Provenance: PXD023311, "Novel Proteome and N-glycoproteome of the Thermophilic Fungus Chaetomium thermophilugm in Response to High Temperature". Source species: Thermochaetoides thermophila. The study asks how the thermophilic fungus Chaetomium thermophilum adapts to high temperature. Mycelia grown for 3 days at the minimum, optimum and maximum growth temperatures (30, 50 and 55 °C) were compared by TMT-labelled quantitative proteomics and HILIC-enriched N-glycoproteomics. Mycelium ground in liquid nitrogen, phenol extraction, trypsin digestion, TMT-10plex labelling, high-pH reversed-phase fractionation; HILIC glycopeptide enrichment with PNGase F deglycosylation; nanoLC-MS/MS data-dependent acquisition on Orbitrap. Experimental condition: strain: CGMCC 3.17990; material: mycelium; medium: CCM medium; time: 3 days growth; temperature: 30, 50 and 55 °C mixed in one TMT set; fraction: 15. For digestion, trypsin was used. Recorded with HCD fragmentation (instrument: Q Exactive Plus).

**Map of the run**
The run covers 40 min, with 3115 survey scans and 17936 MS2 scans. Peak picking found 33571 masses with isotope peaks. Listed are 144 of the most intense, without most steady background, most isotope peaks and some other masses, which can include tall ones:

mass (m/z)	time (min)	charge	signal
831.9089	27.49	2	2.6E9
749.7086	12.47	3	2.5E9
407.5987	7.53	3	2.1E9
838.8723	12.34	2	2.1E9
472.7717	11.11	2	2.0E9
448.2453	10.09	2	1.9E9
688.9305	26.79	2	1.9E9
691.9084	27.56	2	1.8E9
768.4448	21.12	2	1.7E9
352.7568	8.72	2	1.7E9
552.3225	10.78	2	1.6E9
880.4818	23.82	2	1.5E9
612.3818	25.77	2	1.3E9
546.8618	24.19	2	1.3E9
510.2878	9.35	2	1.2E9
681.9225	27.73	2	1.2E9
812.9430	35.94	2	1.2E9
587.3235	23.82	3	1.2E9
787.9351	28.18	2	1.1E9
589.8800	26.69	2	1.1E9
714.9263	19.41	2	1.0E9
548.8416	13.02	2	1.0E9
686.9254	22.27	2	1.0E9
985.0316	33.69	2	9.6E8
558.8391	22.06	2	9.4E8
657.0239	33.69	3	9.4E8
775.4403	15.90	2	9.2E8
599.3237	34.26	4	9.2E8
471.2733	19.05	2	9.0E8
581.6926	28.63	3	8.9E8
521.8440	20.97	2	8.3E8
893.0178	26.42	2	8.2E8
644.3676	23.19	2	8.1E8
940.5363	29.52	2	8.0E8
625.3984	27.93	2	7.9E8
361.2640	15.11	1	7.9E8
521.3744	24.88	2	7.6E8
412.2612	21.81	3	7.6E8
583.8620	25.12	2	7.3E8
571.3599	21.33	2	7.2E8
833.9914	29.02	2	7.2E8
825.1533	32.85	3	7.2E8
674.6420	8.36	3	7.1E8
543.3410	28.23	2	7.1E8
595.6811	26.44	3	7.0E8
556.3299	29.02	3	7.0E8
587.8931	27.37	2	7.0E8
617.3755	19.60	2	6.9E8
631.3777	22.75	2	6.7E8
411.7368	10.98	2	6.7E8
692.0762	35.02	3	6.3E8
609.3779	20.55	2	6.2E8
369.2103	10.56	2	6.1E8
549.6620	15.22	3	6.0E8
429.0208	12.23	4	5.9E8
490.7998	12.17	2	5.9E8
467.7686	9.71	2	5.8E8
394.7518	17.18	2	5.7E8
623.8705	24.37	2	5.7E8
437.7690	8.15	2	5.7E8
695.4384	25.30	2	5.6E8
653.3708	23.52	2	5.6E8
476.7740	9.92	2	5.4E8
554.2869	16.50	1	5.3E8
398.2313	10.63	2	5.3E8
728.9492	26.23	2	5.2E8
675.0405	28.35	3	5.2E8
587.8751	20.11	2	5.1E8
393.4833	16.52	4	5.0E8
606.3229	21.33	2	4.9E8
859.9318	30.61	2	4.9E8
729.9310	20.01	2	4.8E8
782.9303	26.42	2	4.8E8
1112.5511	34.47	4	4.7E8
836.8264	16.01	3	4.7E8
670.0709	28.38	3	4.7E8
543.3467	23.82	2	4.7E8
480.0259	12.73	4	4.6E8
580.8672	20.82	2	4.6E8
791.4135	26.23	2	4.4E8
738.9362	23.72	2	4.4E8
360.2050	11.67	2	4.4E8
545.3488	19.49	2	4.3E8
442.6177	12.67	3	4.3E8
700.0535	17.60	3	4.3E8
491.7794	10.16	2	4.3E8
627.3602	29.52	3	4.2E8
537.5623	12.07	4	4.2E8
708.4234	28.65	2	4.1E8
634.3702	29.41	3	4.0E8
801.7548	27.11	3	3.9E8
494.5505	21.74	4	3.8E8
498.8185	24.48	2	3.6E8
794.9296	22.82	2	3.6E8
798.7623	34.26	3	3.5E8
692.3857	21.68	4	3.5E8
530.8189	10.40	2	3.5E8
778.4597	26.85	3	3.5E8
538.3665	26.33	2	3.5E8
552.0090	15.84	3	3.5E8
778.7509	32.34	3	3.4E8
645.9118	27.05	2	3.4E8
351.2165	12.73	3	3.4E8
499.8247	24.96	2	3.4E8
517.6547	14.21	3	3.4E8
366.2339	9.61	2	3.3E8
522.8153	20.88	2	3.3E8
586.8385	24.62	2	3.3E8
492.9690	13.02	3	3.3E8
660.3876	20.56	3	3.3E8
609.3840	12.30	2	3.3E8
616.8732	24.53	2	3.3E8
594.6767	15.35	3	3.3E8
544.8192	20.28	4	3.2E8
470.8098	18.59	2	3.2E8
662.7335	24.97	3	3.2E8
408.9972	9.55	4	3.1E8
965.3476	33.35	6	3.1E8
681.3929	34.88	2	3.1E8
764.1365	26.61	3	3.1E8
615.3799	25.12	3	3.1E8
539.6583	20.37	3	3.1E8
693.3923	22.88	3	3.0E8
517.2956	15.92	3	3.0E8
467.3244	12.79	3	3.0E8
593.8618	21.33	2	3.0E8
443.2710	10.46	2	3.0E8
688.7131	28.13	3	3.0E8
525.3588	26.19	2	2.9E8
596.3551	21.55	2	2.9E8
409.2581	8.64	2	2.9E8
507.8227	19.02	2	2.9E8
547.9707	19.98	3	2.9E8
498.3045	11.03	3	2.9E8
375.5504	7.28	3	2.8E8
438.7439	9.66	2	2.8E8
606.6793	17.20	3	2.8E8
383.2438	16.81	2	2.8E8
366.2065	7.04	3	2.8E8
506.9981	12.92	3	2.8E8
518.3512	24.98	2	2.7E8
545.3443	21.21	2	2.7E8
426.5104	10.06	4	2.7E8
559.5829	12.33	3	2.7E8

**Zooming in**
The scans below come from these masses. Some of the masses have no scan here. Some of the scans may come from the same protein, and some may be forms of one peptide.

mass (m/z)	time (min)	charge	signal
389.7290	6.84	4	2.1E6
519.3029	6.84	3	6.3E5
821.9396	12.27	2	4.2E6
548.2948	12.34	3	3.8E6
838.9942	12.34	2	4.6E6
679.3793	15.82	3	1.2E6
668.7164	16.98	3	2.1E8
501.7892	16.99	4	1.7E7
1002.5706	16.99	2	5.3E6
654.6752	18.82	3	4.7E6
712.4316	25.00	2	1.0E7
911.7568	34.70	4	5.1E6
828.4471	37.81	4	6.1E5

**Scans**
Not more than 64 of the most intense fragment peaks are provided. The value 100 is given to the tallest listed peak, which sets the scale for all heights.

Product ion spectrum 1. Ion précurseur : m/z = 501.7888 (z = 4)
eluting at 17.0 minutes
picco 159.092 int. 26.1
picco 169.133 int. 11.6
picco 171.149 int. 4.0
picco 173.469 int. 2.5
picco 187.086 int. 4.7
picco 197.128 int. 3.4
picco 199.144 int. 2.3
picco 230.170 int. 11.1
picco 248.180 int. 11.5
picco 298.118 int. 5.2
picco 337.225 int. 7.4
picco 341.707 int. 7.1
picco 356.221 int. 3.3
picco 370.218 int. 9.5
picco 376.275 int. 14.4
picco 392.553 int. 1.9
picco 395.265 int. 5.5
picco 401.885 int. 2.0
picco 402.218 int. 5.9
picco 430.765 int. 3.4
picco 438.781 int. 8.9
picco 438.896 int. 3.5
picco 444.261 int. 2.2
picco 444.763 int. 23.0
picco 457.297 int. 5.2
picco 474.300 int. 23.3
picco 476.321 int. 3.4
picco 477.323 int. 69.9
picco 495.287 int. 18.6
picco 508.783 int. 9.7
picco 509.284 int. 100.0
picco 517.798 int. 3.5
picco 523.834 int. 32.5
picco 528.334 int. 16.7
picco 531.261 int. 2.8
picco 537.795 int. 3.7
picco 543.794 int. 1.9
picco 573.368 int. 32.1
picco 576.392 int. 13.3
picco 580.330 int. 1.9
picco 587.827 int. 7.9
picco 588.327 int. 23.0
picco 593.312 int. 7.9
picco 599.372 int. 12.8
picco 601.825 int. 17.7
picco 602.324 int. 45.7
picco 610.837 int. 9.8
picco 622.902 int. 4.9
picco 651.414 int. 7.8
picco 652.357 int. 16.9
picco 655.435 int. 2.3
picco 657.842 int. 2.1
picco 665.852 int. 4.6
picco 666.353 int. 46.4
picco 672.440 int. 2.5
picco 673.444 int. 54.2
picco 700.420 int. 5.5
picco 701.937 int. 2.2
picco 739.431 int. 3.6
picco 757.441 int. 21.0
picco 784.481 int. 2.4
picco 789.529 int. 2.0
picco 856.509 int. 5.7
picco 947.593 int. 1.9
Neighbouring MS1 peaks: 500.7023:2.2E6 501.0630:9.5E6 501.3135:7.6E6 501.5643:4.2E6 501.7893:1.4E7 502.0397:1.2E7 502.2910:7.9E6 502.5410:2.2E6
Fragment annotation:
| m/z | ion |
|---|---|
| 376.275 | y1 +K[TMT6plex] |
| 477.323 | y2 +T |
| 576.392 | y3 +V |
| 673.444 | y4 +P |
| 337.225 | y4 2+ |
| 402.218 | b2 +[TMT6plex]-GD |
| 531.261 | b3 +E |
| 444.763 | b4 2+ +K[TMT6plex] |
| 509.284 | b5 2+ +E |
| 602.324 | b6 2+ +W |
| 666.353 | b7 2+ +Q |
| 655.435 | y4-H2O |
| 784.481 | y5-NH3 |
| 593.312 | b6-H2O 2+ |
| 657.842 | b7-NH3 2+ |
| 169.133 | internal-PV-CO |
| 197.128 | internal-PV |
| 159.092 | imm(W) |
| 230.170 | cleaved tag |
Assignment: [TMT6plex]-GDEK[TMT6plex]EWQPVTK[TMT6plex], probability 99%
Source protein: Small ribosomal subunit protein uS5 (CTHT_0047910, G0SAV4, Chaetomium thermophilum)

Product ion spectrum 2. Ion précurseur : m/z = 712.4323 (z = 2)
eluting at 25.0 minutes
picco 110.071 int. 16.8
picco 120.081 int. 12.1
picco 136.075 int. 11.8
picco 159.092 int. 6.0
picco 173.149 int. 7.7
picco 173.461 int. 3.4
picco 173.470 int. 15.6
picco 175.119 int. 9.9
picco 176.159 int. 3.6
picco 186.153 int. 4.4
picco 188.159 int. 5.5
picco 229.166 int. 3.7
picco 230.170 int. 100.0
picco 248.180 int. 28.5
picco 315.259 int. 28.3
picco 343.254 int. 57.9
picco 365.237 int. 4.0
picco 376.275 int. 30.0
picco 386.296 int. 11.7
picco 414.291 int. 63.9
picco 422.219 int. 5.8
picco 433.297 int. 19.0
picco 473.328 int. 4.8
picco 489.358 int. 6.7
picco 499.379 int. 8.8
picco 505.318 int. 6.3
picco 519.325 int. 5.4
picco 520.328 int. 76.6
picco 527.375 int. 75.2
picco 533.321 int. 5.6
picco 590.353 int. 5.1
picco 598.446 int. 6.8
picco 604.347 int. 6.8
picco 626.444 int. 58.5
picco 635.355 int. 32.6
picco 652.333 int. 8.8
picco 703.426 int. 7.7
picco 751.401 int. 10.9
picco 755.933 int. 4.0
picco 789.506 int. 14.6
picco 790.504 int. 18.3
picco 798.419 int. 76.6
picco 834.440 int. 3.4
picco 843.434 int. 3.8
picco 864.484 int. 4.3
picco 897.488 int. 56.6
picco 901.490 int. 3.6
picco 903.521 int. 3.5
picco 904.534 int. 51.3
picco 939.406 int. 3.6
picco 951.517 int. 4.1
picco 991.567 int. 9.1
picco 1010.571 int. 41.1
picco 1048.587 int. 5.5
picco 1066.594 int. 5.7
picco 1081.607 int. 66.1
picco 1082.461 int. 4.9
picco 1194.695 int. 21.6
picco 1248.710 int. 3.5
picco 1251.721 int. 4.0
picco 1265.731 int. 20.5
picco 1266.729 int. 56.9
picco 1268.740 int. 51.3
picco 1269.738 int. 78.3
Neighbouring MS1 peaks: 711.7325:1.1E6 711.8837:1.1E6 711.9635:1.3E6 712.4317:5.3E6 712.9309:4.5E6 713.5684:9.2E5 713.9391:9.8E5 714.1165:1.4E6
Fragment annotation:
| m/z | ion |
|---|---|
| 376.275 | y1 +K[TMT6plex] |
| 433.297 | y2 +G |
| 520.328 | y3 +S |
| 635.355 | y4 +D |
| 798.419 | y5 +Y |
| 897.488 | y6 +V |
| 1010.571 | y7 +L |
| 1081.607 | y8 +A |
| 343.254 | b1 +[TMT6plex]-L |
| 414.291 | b2 +A |
| 527.375 | b3 +L |
| 626.444 | b4 +V |
| 789.506 | b5 +Y |
| 904.534 | b6 +D |
| 991.567 | b7 +S |
| 1048.587 | b8 +G |
| 315.259 | a1 |
| 386.296 | a2 |
| 499.379 | a3 |
| 598.446 | a4 |
| 703.426 | precursor-H2O 2+ |
| 136.075 | imm(Y) |
| 230.170 | cleaved tag |
Assignment: [TMT6plex]-LALVYDSGK[TMT6plex], probability 99%
Source protein: Chalcone isomerase-like protein (CTHT_0068870, G0SH64, Chaetomium thermophilum)

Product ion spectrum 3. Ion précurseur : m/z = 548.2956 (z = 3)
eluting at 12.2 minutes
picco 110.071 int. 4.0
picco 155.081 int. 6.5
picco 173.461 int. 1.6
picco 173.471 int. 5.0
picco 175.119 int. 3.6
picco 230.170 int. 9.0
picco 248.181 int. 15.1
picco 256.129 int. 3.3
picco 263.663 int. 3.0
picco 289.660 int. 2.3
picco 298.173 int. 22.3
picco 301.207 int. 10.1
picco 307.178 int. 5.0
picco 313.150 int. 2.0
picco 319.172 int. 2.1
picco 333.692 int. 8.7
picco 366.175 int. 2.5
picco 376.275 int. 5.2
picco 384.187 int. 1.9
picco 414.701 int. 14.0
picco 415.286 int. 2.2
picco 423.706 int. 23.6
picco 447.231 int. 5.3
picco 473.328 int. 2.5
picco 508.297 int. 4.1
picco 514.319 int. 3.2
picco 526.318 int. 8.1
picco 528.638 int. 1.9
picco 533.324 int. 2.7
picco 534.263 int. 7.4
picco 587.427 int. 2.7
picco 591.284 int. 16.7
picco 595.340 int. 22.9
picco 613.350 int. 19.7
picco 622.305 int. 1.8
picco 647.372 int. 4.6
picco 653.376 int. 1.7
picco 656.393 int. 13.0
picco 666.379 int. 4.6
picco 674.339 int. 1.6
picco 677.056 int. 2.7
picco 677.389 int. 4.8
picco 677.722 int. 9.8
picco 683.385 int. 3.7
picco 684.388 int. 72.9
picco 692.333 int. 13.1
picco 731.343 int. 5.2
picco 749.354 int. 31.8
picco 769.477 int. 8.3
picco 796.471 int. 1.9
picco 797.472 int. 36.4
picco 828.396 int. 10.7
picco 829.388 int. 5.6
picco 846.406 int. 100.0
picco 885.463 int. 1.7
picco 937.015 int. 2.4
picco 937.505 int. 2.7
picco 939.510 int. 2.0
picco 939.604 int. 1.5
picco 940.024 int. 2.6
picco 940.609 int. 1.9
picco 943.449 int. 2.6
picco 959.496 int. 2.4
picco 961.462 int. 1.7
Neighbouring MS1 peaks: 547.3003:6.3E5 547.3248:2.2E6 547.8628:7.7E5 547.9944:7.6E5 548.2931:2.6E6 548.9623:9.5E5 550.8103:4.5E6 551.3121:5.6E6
Fragment annotation:
| m/z | ion |
|---|---|
| 175.119 | y1 +R |
| 319.172 | y3 +SG |
| 447.231 | y5 +GA |
| 534.263 | y6 +S |
| 591.284 | y7 +G |
| 692.333 | y8 +T |
| 749.354 | y9 +G |
| 846.406 | y10 +P |
| 423.706 | y10 2+ |
| 959.496 | y11 +L |
| 301.207 | b1 +[TMT6plex]-A |
| 526.318 | b3 +PQ |
| 613.350 | b4 +S |
| 684.388 | b5 +A |
| 797.472 | b6 +L |
| 731.343 | y9-H2O |
| 366.175 | y9-H2O 2+ |
| 828.396 | y10-H2O |
| 414.701 | y10-H2O 2+ |
| 595.340 | b4-H2O |
| 666.379 | b5-H2O |
| 656.393 | a5 |
| 769.477 | a6 |
| 155.081 | internal-PG |
| 256.129 | internal-PGT |
| 313.150 | internal-PQS |
| 384.187 | internal-PQSA |
| 230.170 | cleaved tag |
Assignment: [TMT6plex]-APQSALPGTGSGASGR, probability 99%
Source protein: Uncharacterized protein (CTHT_0052600, G0SDQ3, Chaetomium thermophilum)

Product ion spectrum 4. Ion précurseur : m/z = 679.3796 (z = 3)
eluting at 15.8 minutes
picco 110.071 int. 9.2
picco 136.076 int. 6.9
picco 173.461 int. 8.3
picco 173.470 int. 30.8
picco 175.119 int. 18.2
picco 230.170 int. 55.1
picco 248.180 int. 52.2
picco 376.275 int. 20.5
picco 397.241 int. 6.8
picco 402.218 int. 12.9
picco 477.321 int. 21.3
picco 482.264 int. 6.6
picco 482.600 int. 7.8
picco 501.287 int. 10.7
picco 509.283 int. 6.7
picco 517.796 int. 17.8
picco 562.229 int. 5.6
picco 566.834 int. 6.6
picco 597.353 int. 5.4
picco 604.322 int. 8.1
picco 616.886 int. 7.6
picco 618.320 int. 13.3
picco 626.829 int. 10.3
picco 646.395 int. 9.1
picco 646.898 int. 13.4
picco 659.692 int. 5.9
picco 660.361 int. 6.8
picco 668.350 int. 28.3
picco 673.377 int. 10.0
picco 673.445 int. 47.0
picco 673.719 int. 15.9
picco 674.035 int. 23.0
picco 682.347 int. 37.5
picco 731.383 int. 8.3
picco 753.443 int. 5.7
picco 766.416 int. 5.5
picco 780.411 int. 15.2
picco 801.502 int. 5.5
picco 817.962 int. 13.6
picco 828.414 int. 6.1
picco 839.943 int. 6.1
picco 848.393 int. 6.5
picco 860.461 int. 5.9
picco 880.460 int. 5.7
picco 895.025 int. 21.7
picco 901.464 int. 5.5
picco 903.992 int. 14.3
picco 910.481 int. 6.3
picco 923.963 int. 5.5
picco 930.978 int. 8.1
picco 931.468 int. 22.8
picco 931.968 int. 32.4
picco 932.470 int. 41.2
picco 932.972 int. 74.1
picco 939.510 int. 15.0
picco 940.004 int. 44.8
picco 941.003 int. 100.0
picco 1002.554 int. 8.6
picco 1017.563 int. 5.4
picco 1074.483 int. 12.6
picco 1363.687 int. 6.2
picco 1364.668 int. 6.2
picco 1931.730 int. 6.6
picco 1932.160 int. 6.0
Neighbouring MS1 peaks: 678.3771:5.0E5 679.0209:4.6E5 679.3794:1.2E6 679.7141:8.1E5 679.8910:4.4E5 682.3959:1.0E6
Compared with scan 1, this peptide measures about 31.99 Da heavier. Recurring here: scan 1's b2, b5 2+, y1, y2 and y4. Shifted by that mass, divided by the ion's charge: scan 1's b6 2+ to 618.320, b7 2+ to 682.347.
Fragment annotation:
| m/z | ion |
|---|---|
| 376.275 | y1 +K[TMT6plex] |
| 477.321 | y2 +T |
| 673.445 | y4 +PV |
| 801.502 | y5 +Q |
| 753.443 | y8 2+ +K[TMT6plex]EW[Dioxidation] |
| 817.962 | y9 2+ +E |
| 402.218 | b2 +[TMT6plex]-GD |
| 1017.563 | b5 +EK[TMT6plex]E |
| 509.283 | b5 2+ |
| 618.320 | b6 2+ +W[Dioxidation] |
| 1363.687 | b7 +Q |
| 682.347 | b7 2+ |
| 780.411 | b9 2+ +PV |
| 1002.554 | y6-NH3 |
| 501.287 | y6-H2O 2+ |
| 673.377 | precursor-H2O 3+ |
| 230.170 | cleaved tag |
Assignment: [TMT6plex]-GDEK[TMT6plex]EW[Dioxidation]QPVTK[TMT6plex], probability 90%
Source protein: Small ribosomal subunit protein uS5 (CTHT_0047910, G0SAV4, Chaetomium thermophilum)

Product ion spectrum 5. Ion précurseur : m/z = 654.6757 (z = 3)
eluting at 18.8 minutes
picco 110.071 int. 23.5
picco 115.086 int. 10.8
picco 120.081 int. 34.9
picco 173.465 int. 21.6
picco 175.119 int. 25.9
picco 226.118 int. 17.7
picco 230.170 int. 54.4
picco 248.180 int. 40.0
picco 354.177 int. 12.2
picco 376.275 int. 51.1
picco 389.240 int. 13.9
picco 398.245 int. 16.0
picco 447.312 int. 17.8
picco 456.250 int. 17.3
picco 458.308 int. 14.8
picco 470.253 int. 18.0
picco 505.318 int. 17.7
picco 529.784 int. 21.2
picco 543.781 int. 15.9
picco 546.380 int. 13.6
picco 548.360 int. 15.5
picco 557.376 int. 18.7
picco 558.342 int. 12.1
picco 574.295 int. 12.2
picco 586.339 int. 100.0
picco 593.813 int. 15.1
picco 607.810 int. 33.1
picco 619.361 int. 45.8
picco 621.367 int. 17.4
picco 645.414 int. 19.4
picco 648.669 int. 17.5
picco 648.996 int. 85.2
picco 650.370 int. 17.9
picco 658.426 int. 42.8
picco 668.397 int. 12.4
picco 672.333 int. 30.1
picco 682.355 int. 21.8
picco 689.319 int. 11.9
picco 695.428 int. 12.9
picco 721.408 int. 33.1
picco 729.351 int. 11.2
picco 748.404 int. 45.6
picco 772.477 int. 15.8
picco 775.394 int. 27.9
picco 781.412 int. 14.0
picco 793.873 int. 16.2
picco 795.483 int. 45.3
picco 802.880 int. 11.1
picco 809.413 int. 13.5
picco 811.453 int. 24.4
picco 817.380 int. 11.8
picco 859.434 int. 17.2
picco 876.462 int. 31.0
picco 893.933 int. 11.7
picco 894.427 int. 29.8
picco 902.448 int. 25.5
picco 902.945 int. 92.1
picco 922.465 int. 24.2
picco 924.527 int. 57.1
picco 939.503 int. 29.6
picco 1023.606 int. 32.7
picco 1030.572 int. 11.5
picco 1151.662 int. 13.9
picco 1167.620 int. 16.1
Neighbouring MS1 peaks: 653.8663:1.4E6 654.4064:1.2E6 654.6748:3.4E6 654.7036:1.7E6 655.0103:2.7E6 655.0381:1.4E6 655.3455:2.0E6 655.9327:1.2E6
Fragment annotation:
| m/z | ion |
|---|---|
| 376.275 | y1 +K[TMT6plex] |
| 505.318 | y2 +E |
| 619.361 | y3 +N |
| 748.404 | y4 +E |
| 876.462 | y5 +Q |
| 809.413 | y10 2+ |
| 470.253 | b5 2+ |
| 543.781 | b6 2+ +F |
| 607.810 | b7 2+ +Q |
| 672.333 | b8 2+ +E |
| 729.351 | b9 2+ +N |
| 793.873 | b10 2+ +E |
| 859.434 | y5-NH3 |
| 775.394 | b4-NH3 |
| 922.465 | b5-NH3 |
| 648.669 | precursor-H2O 3+ |
| 648.996 | precursor-NH3 3+ |
| 120.081 | imm(F) |
| 230.170 | cleaved tag |
Assignment: [TMT6plex]-DRYQFFQENEK[TMT6plex], probability 99%
Source protein: Small ribosomal subunit protein uS10m (CTHT_0022500, G0S4E2, Chaetomium thermophilum)
Probable second peptide in the scan: [TMT6plex]-TATFAPGDVNDPTAK[TMT6plex], charge 3, m/z 655.02; its peaks: y2 447.312, y3 548.360, y4 645.414, b4 650.370, b5 721.408

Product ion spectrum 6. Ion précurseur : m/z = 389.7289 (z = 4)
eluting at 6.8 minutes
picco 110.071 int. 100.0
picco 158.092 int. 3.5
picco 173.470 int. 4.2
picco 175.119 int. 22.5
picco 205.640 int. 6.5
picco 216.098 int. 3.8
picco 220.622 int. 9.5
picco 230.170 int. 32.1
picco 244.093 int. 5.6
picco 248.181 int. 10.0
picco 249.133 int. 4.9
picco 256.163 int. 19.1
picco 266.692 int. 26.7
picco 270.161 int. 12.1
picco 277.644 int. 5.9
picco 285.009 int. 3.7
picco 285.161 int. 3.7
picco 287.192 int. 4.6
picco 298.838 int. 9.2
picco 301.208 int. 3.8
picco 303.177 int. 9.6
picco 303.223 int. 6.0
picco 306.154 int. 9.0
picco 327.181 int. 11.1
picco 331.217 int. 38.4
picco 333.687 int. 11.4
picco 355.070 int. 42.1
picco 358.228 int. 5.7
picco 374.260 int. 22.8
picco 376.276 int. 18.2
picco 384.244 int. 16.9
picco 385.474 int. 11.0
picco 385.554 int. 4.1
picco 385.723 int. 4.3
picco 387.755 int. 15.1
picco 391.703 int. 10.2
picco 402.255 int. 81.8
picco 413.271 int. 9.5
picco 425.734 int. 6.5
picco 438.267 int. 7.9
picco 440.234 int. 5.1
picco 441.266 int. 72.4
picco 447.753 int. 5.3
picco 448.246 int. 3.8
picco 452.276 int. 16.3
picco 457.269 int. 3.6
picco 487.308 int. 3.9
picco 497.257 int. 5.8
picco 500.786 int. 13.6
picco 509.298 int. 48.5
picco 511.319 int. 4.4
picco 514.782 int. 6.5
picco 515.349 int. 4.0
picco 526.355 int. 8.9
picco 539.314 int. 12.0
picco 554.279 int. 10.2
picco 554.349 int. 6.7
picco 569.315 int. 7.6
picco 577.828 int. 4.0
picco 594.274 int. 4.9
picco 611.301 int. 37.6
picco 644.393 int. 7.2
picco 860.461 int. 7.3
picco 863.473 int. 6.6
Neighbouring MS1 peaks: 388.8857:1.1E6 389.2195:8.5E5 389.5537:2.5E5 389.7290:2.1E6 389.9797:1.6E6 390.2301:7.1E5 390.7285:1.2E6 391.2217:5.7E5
Fragment annotation:
| m/z | ion |
|---|---|
| 175.119 | y1 +R |
| 266.692 | y2 2+ +K[TMT6plex] |
| 387.755 | y4 2+ +IE |
| 452.276 | y5 2+ +E |
| 509.298 | y6 2+ +N |
| 577.828 | y7 2+ +H |
| 385.554 | y7 3+ |
| 331.217 | b1 +[TMT6plex]-T |
| 402.255 | b2 +A |
| 539.314 | b3 +H |
| 270.161 | b3 2+ |
| 327.181 | b4 2+ +N |
| 391.703 | b5 2+ +E |
| 448.246 | b6 2+ +I |
| 158.092 | y1-NH3 |
| 515.349 | y2-NH3 |
| 644.393 | y3-NH3 |
| 500.786 | y6-NH3 2+ |
| 569.315 | y7-NH3 2+ |
| 384.244 | b2-H2O |
| 303.223 | a1 |
| 374.260 | a2 |
| 511.319 | a3 |
| 385.474 | precursor-NH3 4+ |
| 216.098 | internal-NE-CO |
| 244.093 | internal-NE |
| 487.308 | internal-EK[TMT6plex] |
| 110.071 | imm(H) |
| 230.170 | cleaved tag |
| 385.723 | precursor-NH3 4+ iso1 |
Assignment: [TMT6plex]-TAHNEIEK[TMT6plex]R, probability 99%
Source protein: Putative specific RNA polymerase II transcription factor (CTHT_0041170, G0SA66, Chaetomium thermophilum)

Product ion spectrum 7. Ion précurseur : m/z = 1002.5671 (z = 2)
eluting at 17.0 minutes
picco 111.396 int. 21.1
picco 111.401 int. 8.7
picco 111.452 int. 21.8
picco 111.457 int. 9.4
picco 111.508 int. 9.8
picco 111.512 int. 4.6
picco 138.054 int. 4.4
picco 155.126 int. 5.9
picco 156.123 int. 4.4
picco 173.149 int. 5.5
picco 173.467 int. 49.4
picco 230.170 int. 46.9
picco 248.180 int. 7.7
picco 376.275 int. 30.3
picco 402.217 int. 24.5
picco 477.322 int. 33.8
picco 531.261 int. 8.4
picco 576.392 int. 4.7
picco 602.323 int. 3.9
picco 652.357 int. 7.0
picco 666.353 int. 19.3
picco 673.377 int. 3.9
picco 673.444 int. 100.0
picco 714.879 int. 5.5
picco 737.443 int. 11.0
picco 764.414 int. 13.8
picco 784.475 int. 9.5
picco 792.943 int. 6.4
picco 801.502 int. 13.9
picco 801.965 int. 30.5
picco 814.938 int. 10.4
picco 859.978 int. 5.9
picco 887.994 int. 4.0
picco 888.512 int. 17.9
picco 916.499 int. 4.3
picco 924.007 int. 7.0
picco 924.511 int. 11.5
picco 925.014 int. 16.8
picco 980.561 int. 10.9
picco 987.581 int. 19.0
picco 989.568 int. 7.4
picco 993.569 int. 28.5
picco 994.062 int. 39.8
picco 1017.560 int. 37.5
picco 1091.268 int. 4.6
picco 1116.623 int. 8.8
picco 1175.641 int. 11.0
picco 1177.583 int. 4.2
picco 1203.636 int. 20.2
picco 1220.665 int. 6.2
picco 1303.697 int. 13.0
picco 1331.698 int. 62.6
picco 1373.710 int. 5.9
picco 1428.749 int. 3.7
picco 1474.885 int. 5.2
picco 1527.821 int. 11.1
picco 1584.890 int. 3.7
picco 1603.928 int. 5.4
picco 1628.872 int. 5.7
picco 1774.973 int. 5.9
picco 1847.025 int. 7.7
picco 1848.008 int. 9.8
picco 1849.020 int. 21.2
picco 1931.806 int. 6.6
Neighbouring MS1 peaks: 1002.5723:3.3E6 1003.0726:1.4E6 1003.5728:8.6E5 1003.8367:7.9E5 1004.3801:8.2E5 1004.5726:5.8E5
The same neutral mass as scan 1, in a different charge state and at about the same time. Shared peaks include scan 1's b2, b3, b6 2+, b7 2+, y1, y2, y3 and y4.
Fragment annotation:
| m/z | ion |
|---|---|
| 376.275 | y1 +K[TMT6plex] |
| 477.322 | y2 +T |
| 576.392 | y3 +V |
| 673.444 | y4 +P |
| 801.502 | y5 +Q |
| 987.581 | y6 +W |
| 1116.623 | y7 +E |
| 737.443 | y8 2+ +K[TMT6plex] |
| 801.965 | y9 2+ +E |
| 402.217 | b2 +[TMT6plex]-GD |
| 531.261 | b3 +E |
| 888.512 | b4 +K[TMT6plex] |
| 1017.560 | b5 +E |
| 1203.636 | b6 +W |
| 602.323 | b6 2+ |
| 1331.698 | b7 +Q |
| 666.353 | b7 2+ |
| 1428.749 | b8 +P |
| 714.879 | b8 2+ |
| 1527.821 | b9 +V |
| 764.414 | b9 2+ |
| 1628.872 | b10 +T |
| 814.938 | b10 2+ |
| 784.475 | y5-NH3 |
| 989.568 | a5 |
| 1175.641 | a6 |
| 1303.697 | a7 |
| 993.569 | precursor-H2O 2+ |
| 994.062 | precursor-NH3 2+ |
| 230.170 | cleaved tag |
Assignment: [TMT6plex]-GDEK[TMT6plex]EWQPVTK[TMT6plex], probability 99%
Source protein: Small ribosomal subunit protein uS5 (CTHT_0047910, G0SAV4, Chaetomium thermophilum)

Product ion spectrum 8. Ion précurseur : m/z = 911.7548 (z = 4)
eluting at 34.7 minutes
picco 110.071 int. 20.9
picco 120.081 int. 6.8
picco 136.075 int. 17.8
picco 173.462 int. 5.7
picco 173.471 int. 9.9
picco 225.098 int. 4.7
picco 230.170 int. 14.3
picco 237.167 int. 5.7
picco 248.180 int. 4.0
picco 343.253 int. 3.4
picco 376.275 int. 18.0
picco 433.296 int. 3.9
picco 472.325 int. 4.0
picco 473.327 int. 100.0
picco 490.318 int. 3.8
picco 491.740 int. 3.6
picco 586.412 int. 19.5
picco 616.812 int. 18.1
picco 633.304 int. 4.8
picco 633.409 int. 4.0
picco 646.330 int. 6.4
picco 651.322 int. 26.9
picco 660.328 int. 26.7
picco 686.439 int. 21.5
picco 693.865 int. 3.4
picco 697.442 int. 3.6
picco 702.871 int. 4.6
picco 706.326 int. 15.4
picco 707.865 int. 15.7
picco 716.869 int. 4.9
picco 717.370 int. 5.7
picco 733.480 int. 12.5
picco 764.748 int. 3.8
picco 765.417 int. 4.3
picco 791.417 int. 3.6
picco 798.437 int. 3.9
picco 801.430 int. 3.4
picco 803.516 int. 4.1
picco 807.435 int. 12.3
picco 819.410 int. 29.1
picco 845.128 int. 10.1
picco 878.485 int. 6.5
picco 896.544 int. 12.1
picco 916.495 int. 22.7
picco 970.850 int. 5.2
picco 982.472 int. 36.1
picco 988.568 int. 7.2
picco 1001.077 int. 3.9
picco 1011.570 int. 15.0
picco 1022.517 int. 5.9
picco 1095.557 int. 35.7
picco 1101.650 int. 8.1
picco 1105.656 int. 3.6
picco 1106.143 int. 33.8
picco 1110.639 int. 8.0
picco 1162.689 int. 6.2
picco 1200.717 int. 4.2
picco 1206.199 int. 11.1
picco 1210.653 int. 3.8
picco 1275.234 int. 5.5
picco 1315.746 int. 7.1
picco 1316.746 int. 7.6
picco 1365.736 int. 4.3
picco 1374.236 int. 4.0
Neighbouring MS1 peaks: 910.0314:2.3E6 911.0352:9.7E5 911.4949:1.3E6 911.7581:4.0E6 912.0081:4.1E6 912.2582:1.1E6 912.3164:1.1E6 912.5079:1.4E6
Fragment annotation:
| m/z | ion |
|---|---|
| 376.275 | y1 +K[TMT6plex] |
| 473.327 | y2 +P |
| 237.167 | y2 2+ |
| 586.412 | y3 +L |
| 733.480 | y4 +F |
| 896.544 | y5 +Y |
| 1011.570 | y6 +D |
| 1110.639 | y7 +V |
| 1001.077 | y12 2+ |
| 1106.143 | y14 2+ +PI |
| 1162.689 | y15 2+ +L |
| 1206.199 | y16 2+ +S |
| 706.326 | b4 |
| 819.410 | b5 +I |
| 982.472 | b6 +Y |
| 1095.557 | b7 +L |
| 616.812 | b8 2+ +H |
| 660.328 | b9 2+ +S |
| 716.869 | b10 2+ +L |
| 764.748 | b15 3+ |
| 1210.653 | b16 2+ +Q |
| 807.435 | b16 3+ |
| 845.128 | b17 3+ +I |
| 1374.236 | b19 2+ +VD |
| 916.495 | b19 3+ |
| 970.850 | b20 3+ +Y |
| 651.322 | b9-H2O 2+ |
| 707.865 | b10-H2O 2+ |
| 1365.736 | b19-NH3 2+ |
| 791.417 | a5 |
| 225.098 | internal-HS |
| 697.442 | internal-PIK[TMT6plex]E |
| 988.568 | internal-PIK[TMT6plex]EYQ |
| 110.071 | imm(H) |
| 120.081 | imm(F) |
| 136.075 | imm(Y) |
| 230.170 | cleaved tag |
| 717.370 | b10 2+ iso1 |
Assignment: [TMT6plex]-SMEEIYLHSLPIK[TMT6plex]EYQIVDYFLPK[TMT6plex] picked at isotope +1, probability 99%
Source protein: Small ribosomal subunit protein uS5 (CTHT_0047910, G0SAV4, Chaetomium thermophilum)

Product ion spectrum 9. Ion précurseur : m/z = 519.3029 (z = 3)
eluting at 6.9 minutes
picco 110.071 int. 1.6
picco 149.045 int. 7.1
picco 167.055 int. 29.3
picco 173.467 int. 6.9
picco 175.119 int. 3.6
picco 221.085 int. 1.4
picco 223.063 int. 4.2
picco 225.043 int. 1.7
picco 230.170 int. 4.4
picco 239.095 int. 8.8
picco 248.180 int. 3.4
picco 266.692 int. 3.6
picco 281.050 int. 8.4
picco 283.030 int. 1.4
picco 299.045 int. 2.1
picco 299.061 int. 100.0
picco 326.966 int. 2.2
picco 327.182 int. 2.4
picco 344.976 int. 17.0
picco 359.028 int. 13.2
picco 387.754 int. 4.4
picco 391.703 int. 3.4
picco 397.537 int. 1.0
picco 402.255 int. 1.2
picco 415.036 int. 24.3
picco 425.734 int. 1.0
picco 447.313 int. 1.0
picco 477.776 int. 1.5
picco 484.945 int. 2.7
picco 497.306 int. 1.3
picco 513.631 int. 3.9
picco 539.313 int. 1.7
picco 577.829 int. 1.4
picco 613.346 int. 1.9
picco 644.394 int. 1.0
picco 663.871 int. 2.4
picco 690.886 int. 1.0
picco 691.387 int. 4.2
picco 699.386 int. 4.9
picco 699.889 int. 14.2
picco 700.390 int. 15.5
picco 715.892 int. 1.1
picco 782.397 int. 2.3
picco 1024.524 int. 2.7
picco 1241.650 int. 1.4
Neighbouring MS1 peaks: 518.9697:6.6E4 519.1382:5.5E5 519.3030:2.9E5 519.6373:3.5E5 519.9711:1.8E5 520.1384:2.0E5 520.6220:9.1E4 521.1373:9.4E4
Same neutral mass as scan 6, at another charge and at about the same time. Shared peaks include that scan's b2, b3, b4 2+, b5 2+, y1, y2 2+, y4 2+ and y7 2+.
Fragment annotation:
| m/z | ion |
|---|---|
| 175.119 | y1 +R |
| 266.692 | y2 2+ +K[TMT6plex] |
| 387.754 | y4 2+ +IE |
| 577.829 | y7 2+ +HNE |
| 613.346 | y8 2+ +A |
| 402.255 | b2 +[TMT6plex]-TA |
| 539.313 | b3 +H |
| 327.182 | b4 2+ +N |
| 782.397 | b5 +E |
| 391.703 | b5 2+ |
| 1024.524 | b7 +IE |
| 644.394 | y3-NH3 |
| 513.631 | precursor-NH3 3+ |
| 110.071 | imm(H) |
| 230.170 | cleaved tag |
Assignment: [TMT6plex]-TAHNEIEK[TMT6plex]R, probability 90%
Source protein: Putative specific RNA polymerase II transcription factor (CTHT_0041170, G0SA66, Chaetomium thermophilum)

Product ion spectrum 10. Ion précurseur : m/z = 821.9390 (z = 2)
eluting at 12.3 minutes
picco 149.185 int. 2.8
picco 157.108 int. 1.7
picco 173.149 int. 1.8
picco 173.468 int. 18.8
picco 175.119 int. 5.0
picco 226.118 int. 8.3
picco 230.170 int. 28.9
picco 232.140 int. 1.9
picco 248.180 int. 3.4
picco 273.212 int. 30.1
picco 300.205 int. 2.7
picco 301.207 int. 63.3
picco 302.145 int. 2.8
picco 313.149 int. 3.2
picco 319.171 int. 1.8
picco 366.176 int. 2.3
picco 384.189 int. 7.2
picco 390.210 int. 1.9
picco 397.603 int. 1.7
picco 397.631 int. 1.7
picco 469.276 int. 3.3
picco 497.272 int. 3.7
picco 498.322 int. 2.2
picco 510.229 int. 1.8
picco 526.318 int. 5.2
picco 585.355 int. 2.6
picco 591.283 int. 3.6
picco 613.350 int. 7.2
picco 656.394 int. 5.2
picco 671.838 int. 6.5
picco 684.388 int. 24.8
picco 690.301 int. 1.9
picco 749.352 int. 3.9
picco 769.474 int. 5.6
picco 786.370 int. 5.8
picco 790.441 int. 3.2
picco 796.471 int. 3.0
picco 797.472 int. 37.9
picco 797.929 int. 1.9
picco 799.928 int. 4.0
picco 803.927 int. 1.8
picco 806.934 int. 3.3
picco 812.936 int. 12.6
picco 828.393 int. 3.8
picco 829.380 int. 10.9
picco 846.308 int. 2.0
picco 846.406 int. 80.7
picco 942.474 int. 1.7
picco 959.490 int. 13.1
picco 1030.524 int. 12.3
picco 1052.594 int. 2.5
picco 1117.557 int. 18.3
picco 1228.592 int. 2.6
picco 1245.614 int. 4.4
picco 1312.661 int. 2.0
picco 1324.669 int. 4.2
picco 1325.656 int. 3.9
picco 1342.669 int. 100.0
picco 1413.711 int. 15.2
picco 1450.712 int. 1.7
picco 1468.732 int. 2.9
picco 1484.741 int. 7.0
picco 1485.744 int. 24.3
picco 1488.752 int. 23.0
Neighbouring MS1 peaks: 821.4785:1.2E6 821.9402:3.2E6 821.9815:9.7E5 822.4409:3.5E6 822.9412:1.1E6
The same neutral mass as scan 3, in a different charge state and at about the same time. The peaks in common include that scan's b5, b6, y1, y3, y7, y9, y10 and y11.
Fragment annotation:
| m/z | ion |
|---|---|
| 175.119 | y1 +R |
| 232.140 | y2 +G |
| 319.171 | y3 +S |
| 390.210 | y4 +A |
| 591.283 | y7 +GSG |
| 749.352 | y9 +GT |
| 846.406 | y10 +P |
| 959.490 | y11 +L |
| 1030.524 | y12 +A |
| 1117.557 | y13 +S |
| 1245.614 | y14 +Q |
| 1342.669 | y15 +P |
| 671.838 | y15 2+ |
| 301.207 | b1 +[TMT6plex]-A |
| 526.318 | b3 +PQ |
| 613.350 | b4 +S |
| 684.388 | b5 +A |
| 797.472 | b6 +L |
| 1052.594 | b9 +PGT |
| 157.108 | y1-H2O |
| 302.145 | y3-NH3 |
| 366.176 | y9-H2O 2+ |
| 828.393 | y10-H2O |
| 829.380 | y10-NH3 |
| 1228.592 | y14-NH3 |
| 1324.669 | y15-H2O |
| 273.212 | a1 |
| 498.322 | a3 |
| 585.355 | a4 |
| 656.394 | a5 |
| 769.474 | a6 |
| 812.936 | precursor-H2O 2+ |
| 226.118 | internal-PQ |
| 313.149 | internal-PQS |
| 384.189 | internal-PQSA |
| 497.272 | internal-PQSAL |
| 230.170 | cleaved tag |
Assignment: [TMT6plex]-APQSALPGTGSGASGR, probability 99%
Source protein: Uncharacterized protein (CTHT_0052600, G0SDQ3, Chaetomium thermophilum)

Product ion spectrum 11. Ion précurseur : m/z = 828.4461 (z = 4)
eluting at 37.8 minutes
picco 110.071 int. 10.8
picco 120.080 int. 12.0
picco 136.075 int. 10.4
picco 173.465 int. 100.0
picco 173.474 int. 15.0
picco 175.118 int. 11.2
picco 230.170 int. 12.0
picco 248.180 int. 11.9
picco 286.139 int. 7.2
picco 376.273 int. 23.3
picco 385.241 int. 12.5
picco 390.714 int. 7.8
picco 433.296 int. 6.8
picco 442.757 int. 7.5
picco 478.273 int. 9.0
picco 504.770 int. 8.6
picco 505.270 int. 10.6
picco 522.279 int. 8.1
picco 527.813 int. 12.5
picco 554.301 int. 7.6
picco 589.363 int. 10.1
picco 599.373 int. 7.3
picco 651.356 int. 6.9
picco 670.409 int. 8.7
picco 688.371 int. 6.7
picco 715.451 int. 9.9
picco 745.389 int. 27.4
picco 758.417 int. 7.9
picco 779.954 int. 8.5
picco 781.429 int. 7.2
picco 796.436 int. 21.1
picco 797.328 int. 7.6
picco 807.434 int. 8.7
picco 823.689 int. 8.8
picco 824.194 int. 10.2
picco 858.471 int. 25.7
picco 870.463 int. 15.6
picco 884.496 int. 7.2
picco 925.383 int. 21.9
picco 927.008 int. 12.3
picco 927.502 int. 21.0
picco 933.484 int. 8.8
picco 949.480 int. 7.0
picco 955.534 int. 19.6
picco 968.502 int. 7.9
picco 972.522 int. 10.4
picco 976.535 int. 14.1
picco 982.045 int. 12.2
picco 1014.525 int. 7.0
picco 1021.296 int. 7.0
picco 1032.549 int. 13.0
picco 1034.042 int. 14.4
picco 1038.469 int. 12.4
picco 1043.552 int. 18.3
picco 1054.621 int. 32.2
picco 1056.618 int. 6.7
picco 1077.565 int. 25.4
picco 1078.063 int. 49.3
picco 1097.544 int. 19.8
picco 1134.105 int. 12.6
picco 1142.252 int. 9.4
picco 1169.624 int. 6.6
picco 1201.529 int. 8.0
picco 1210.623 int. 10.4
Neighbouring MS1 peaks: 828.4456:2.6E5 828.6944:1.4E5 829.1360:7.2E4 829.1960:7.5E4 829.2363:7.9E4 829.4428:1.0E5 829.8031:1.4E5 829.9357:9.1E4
Fragment annotation: -
Assignment: not identified

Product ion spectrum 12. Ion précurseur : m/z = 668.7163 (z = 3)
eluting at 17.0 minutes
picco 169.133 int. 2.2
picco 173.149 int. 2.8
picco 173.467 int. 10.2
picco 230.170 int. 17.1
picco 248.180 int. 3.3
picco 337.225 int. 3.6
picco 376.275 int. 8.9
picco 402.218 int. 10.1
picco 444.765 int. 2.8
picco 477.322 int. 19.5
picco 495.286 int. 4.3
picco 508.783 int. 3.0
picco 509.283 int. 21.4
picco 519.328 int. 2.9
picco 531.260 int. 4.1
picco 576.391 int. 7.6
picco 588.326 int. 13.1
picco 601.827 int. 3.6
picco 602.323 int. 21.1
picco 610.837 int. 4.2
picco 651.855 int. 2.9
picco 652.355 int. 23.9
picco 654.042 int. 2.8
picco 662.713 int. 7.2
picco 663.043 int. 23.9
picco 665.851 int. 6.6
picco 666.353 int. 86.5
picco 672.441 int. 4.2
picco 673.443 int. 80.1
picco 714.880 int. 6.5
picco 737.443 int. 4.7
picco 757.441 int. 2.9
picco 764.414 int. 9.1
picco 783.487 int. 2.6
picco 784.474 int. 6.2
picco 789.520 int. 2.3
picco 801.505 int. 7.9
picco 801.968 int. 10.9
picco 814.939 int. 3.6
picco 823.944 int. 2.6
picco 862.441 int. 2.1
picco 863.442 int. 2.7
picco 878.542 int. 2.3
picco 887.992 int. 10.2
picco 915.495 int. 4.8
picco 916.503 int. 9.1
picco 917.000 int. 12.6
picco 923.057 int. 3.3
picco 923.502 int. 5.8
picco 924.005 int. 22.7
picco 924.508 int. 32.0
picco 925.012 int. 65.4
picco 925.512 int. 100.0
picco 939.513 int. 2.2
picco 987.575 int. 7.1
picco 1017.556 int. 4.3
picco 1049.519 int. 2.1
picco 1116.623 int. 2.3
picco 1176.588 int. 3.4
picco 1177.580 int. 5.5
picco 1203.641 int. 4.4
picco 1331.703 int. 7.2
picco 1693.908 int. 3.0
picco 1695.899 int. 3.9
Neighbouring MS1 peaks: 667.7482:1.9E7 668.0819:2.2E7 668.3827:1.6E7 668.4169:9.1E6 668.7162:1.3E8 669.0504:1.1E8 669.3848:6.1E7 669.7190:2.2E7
The same neutral mass as scan 1, in a different charge state and at about the same time. Recurring here: that scan's b5 2+, b6 2+, b7 2+, y1, y2, y3, y4 and y4 2+.
Fragment annotation:
| m/z | ion |
|---|---|
| 376.275 | y1 +K[TMT6plex] |
| 477.322 | y2 +T |
| 576.391 | y3 +V |
| 673.443 | y4 +P |
| 337.225 | y4 2+ |
| 801.505 | y5 +Q |
| 987.575 | y6 +W |
| 1116.623 | y7 +E |
| 737.443 | y8 2+ +K[TMT6plex] |
| 801.968 | y9 2+ +E |
| 402.218 | b2 +[TMT6plex]-GD |
| 531.260 | b3 +E |
| 444.765 | b4 2+ +K[TMT6plex] |
| 1017.556 | b5 +E |
| 509.283 | b5 2+ |
| 1203.641 | b6 +W |
| 602.323 | b6 2+ |
| 1331.703 | b7 +Q |
| 666.353 | b7 2+ |
| 714.880 | b8 2+ +P |
| 764.414 | b9 2+ +V |
| 814.939 | b10 2+ +T |
| 783.487 | y5-H2O |
| 784.474 | y5-NH3 |
| 662.713 | precursor-H2O 3+ |
| 663.043 | precursor-NH3 3+ |
| 230.170 | cleaved tag |
Assignment: [TMT6plex]-GDEK[TMT6plex]EWQPVTK[TMT6plex], probability 99%
Source protein: Small ribosomal subunit protein uS5 (CTHT_0047910, G0SAV4, Chaetomium thermophilum)

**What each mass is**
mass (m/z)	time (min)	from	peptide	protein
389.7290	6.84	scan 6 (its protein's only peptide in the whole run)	[TMT6plex]-TAHNEIEK[TMT6plex]R	Putative specific RNA polymerase II transcription factor (G0SA66) (rests on one peptide)
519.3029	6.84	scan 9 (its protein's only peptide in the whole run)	[TMT6plex]-TAHNEIEK[TMT6plex]R	Putative specific RNA polymerase II transcription factor (G0SA66) (rests on one peptide)
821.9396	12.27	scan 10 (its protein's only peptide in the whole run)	[TMT6plex]-APQSALPGTGSGASGR	Uncharacterized protein (G0SDQ3) (rests on one peptide)
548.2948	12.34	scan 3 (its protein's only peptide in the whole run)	[TMT6plex]-APQSALPGTGSGASGR	Uncharacterized protein (G0SDQ3) (rests on one peptide)
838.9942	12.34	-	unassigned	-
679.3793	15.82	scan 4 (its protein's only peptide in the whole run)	[TMT6plex]-GDEK[TMT6plex]EW[Dioxidation]QPVTK[TMT6plex]	Small ribosomal subunit protein uS5 (G0SAV4) (rests on one peptide)
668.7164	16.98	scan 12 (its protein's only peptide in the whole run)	[TMT6plex]-GDEK[TMT6plex]EWQPVTK[TMT6plex]	Small ribosomal subunit protein uS5 (G0SAV4) (rests on one peptide)
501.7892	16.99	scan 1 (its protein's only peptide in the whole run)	[TMT6plex]-GDEK[TMT6plex]EWQPVTK[TMT6plex]	Small ribosomal subunit protein uS5 (G0SAV4) (rests on one peptide)
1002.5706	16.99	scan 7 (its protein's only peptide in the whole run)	[TMT6plex]-GDEK[TMT6plex]EWQPVTK[TMT6plex]	Small ribosomal subunit protein uS5 (G0SAV4) (rests on one peptide)
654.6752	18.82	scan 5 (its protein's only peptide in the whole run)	[TMT6plex]-DRYQFFQENEK[TMT6plex]	Small ribosomal subunit protein uS10m (G0S4E2) (rests on one peptide)
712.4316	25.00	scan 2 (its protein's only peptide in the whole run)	[TMT6plex]-LALVYDSGK[TMT6plex]	Chalcone isomerase-like protein (G0SH64) (rests on one peptide)
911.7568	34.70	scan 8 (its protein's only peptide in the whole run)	[TMT6plex]-SMEEIYLHSLPIK[TMT6plex]EYQIVDYFLPK[TMT6plex] picked at isotope +1	Small ribosomal subunit protein uS5 (G0SAV4) (rests on one peptide)
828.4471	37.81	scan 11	unassigned	-

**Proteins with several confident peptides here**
- Scans 1, 4, 7, 8 and 12: 2 peptides of Small ribosomal subunit protein uS5 (CTHT_0047910, G0SAV4, Chaetomium thermophilum). These scans cover residues 38-48 and 60-83 of its 263 residues.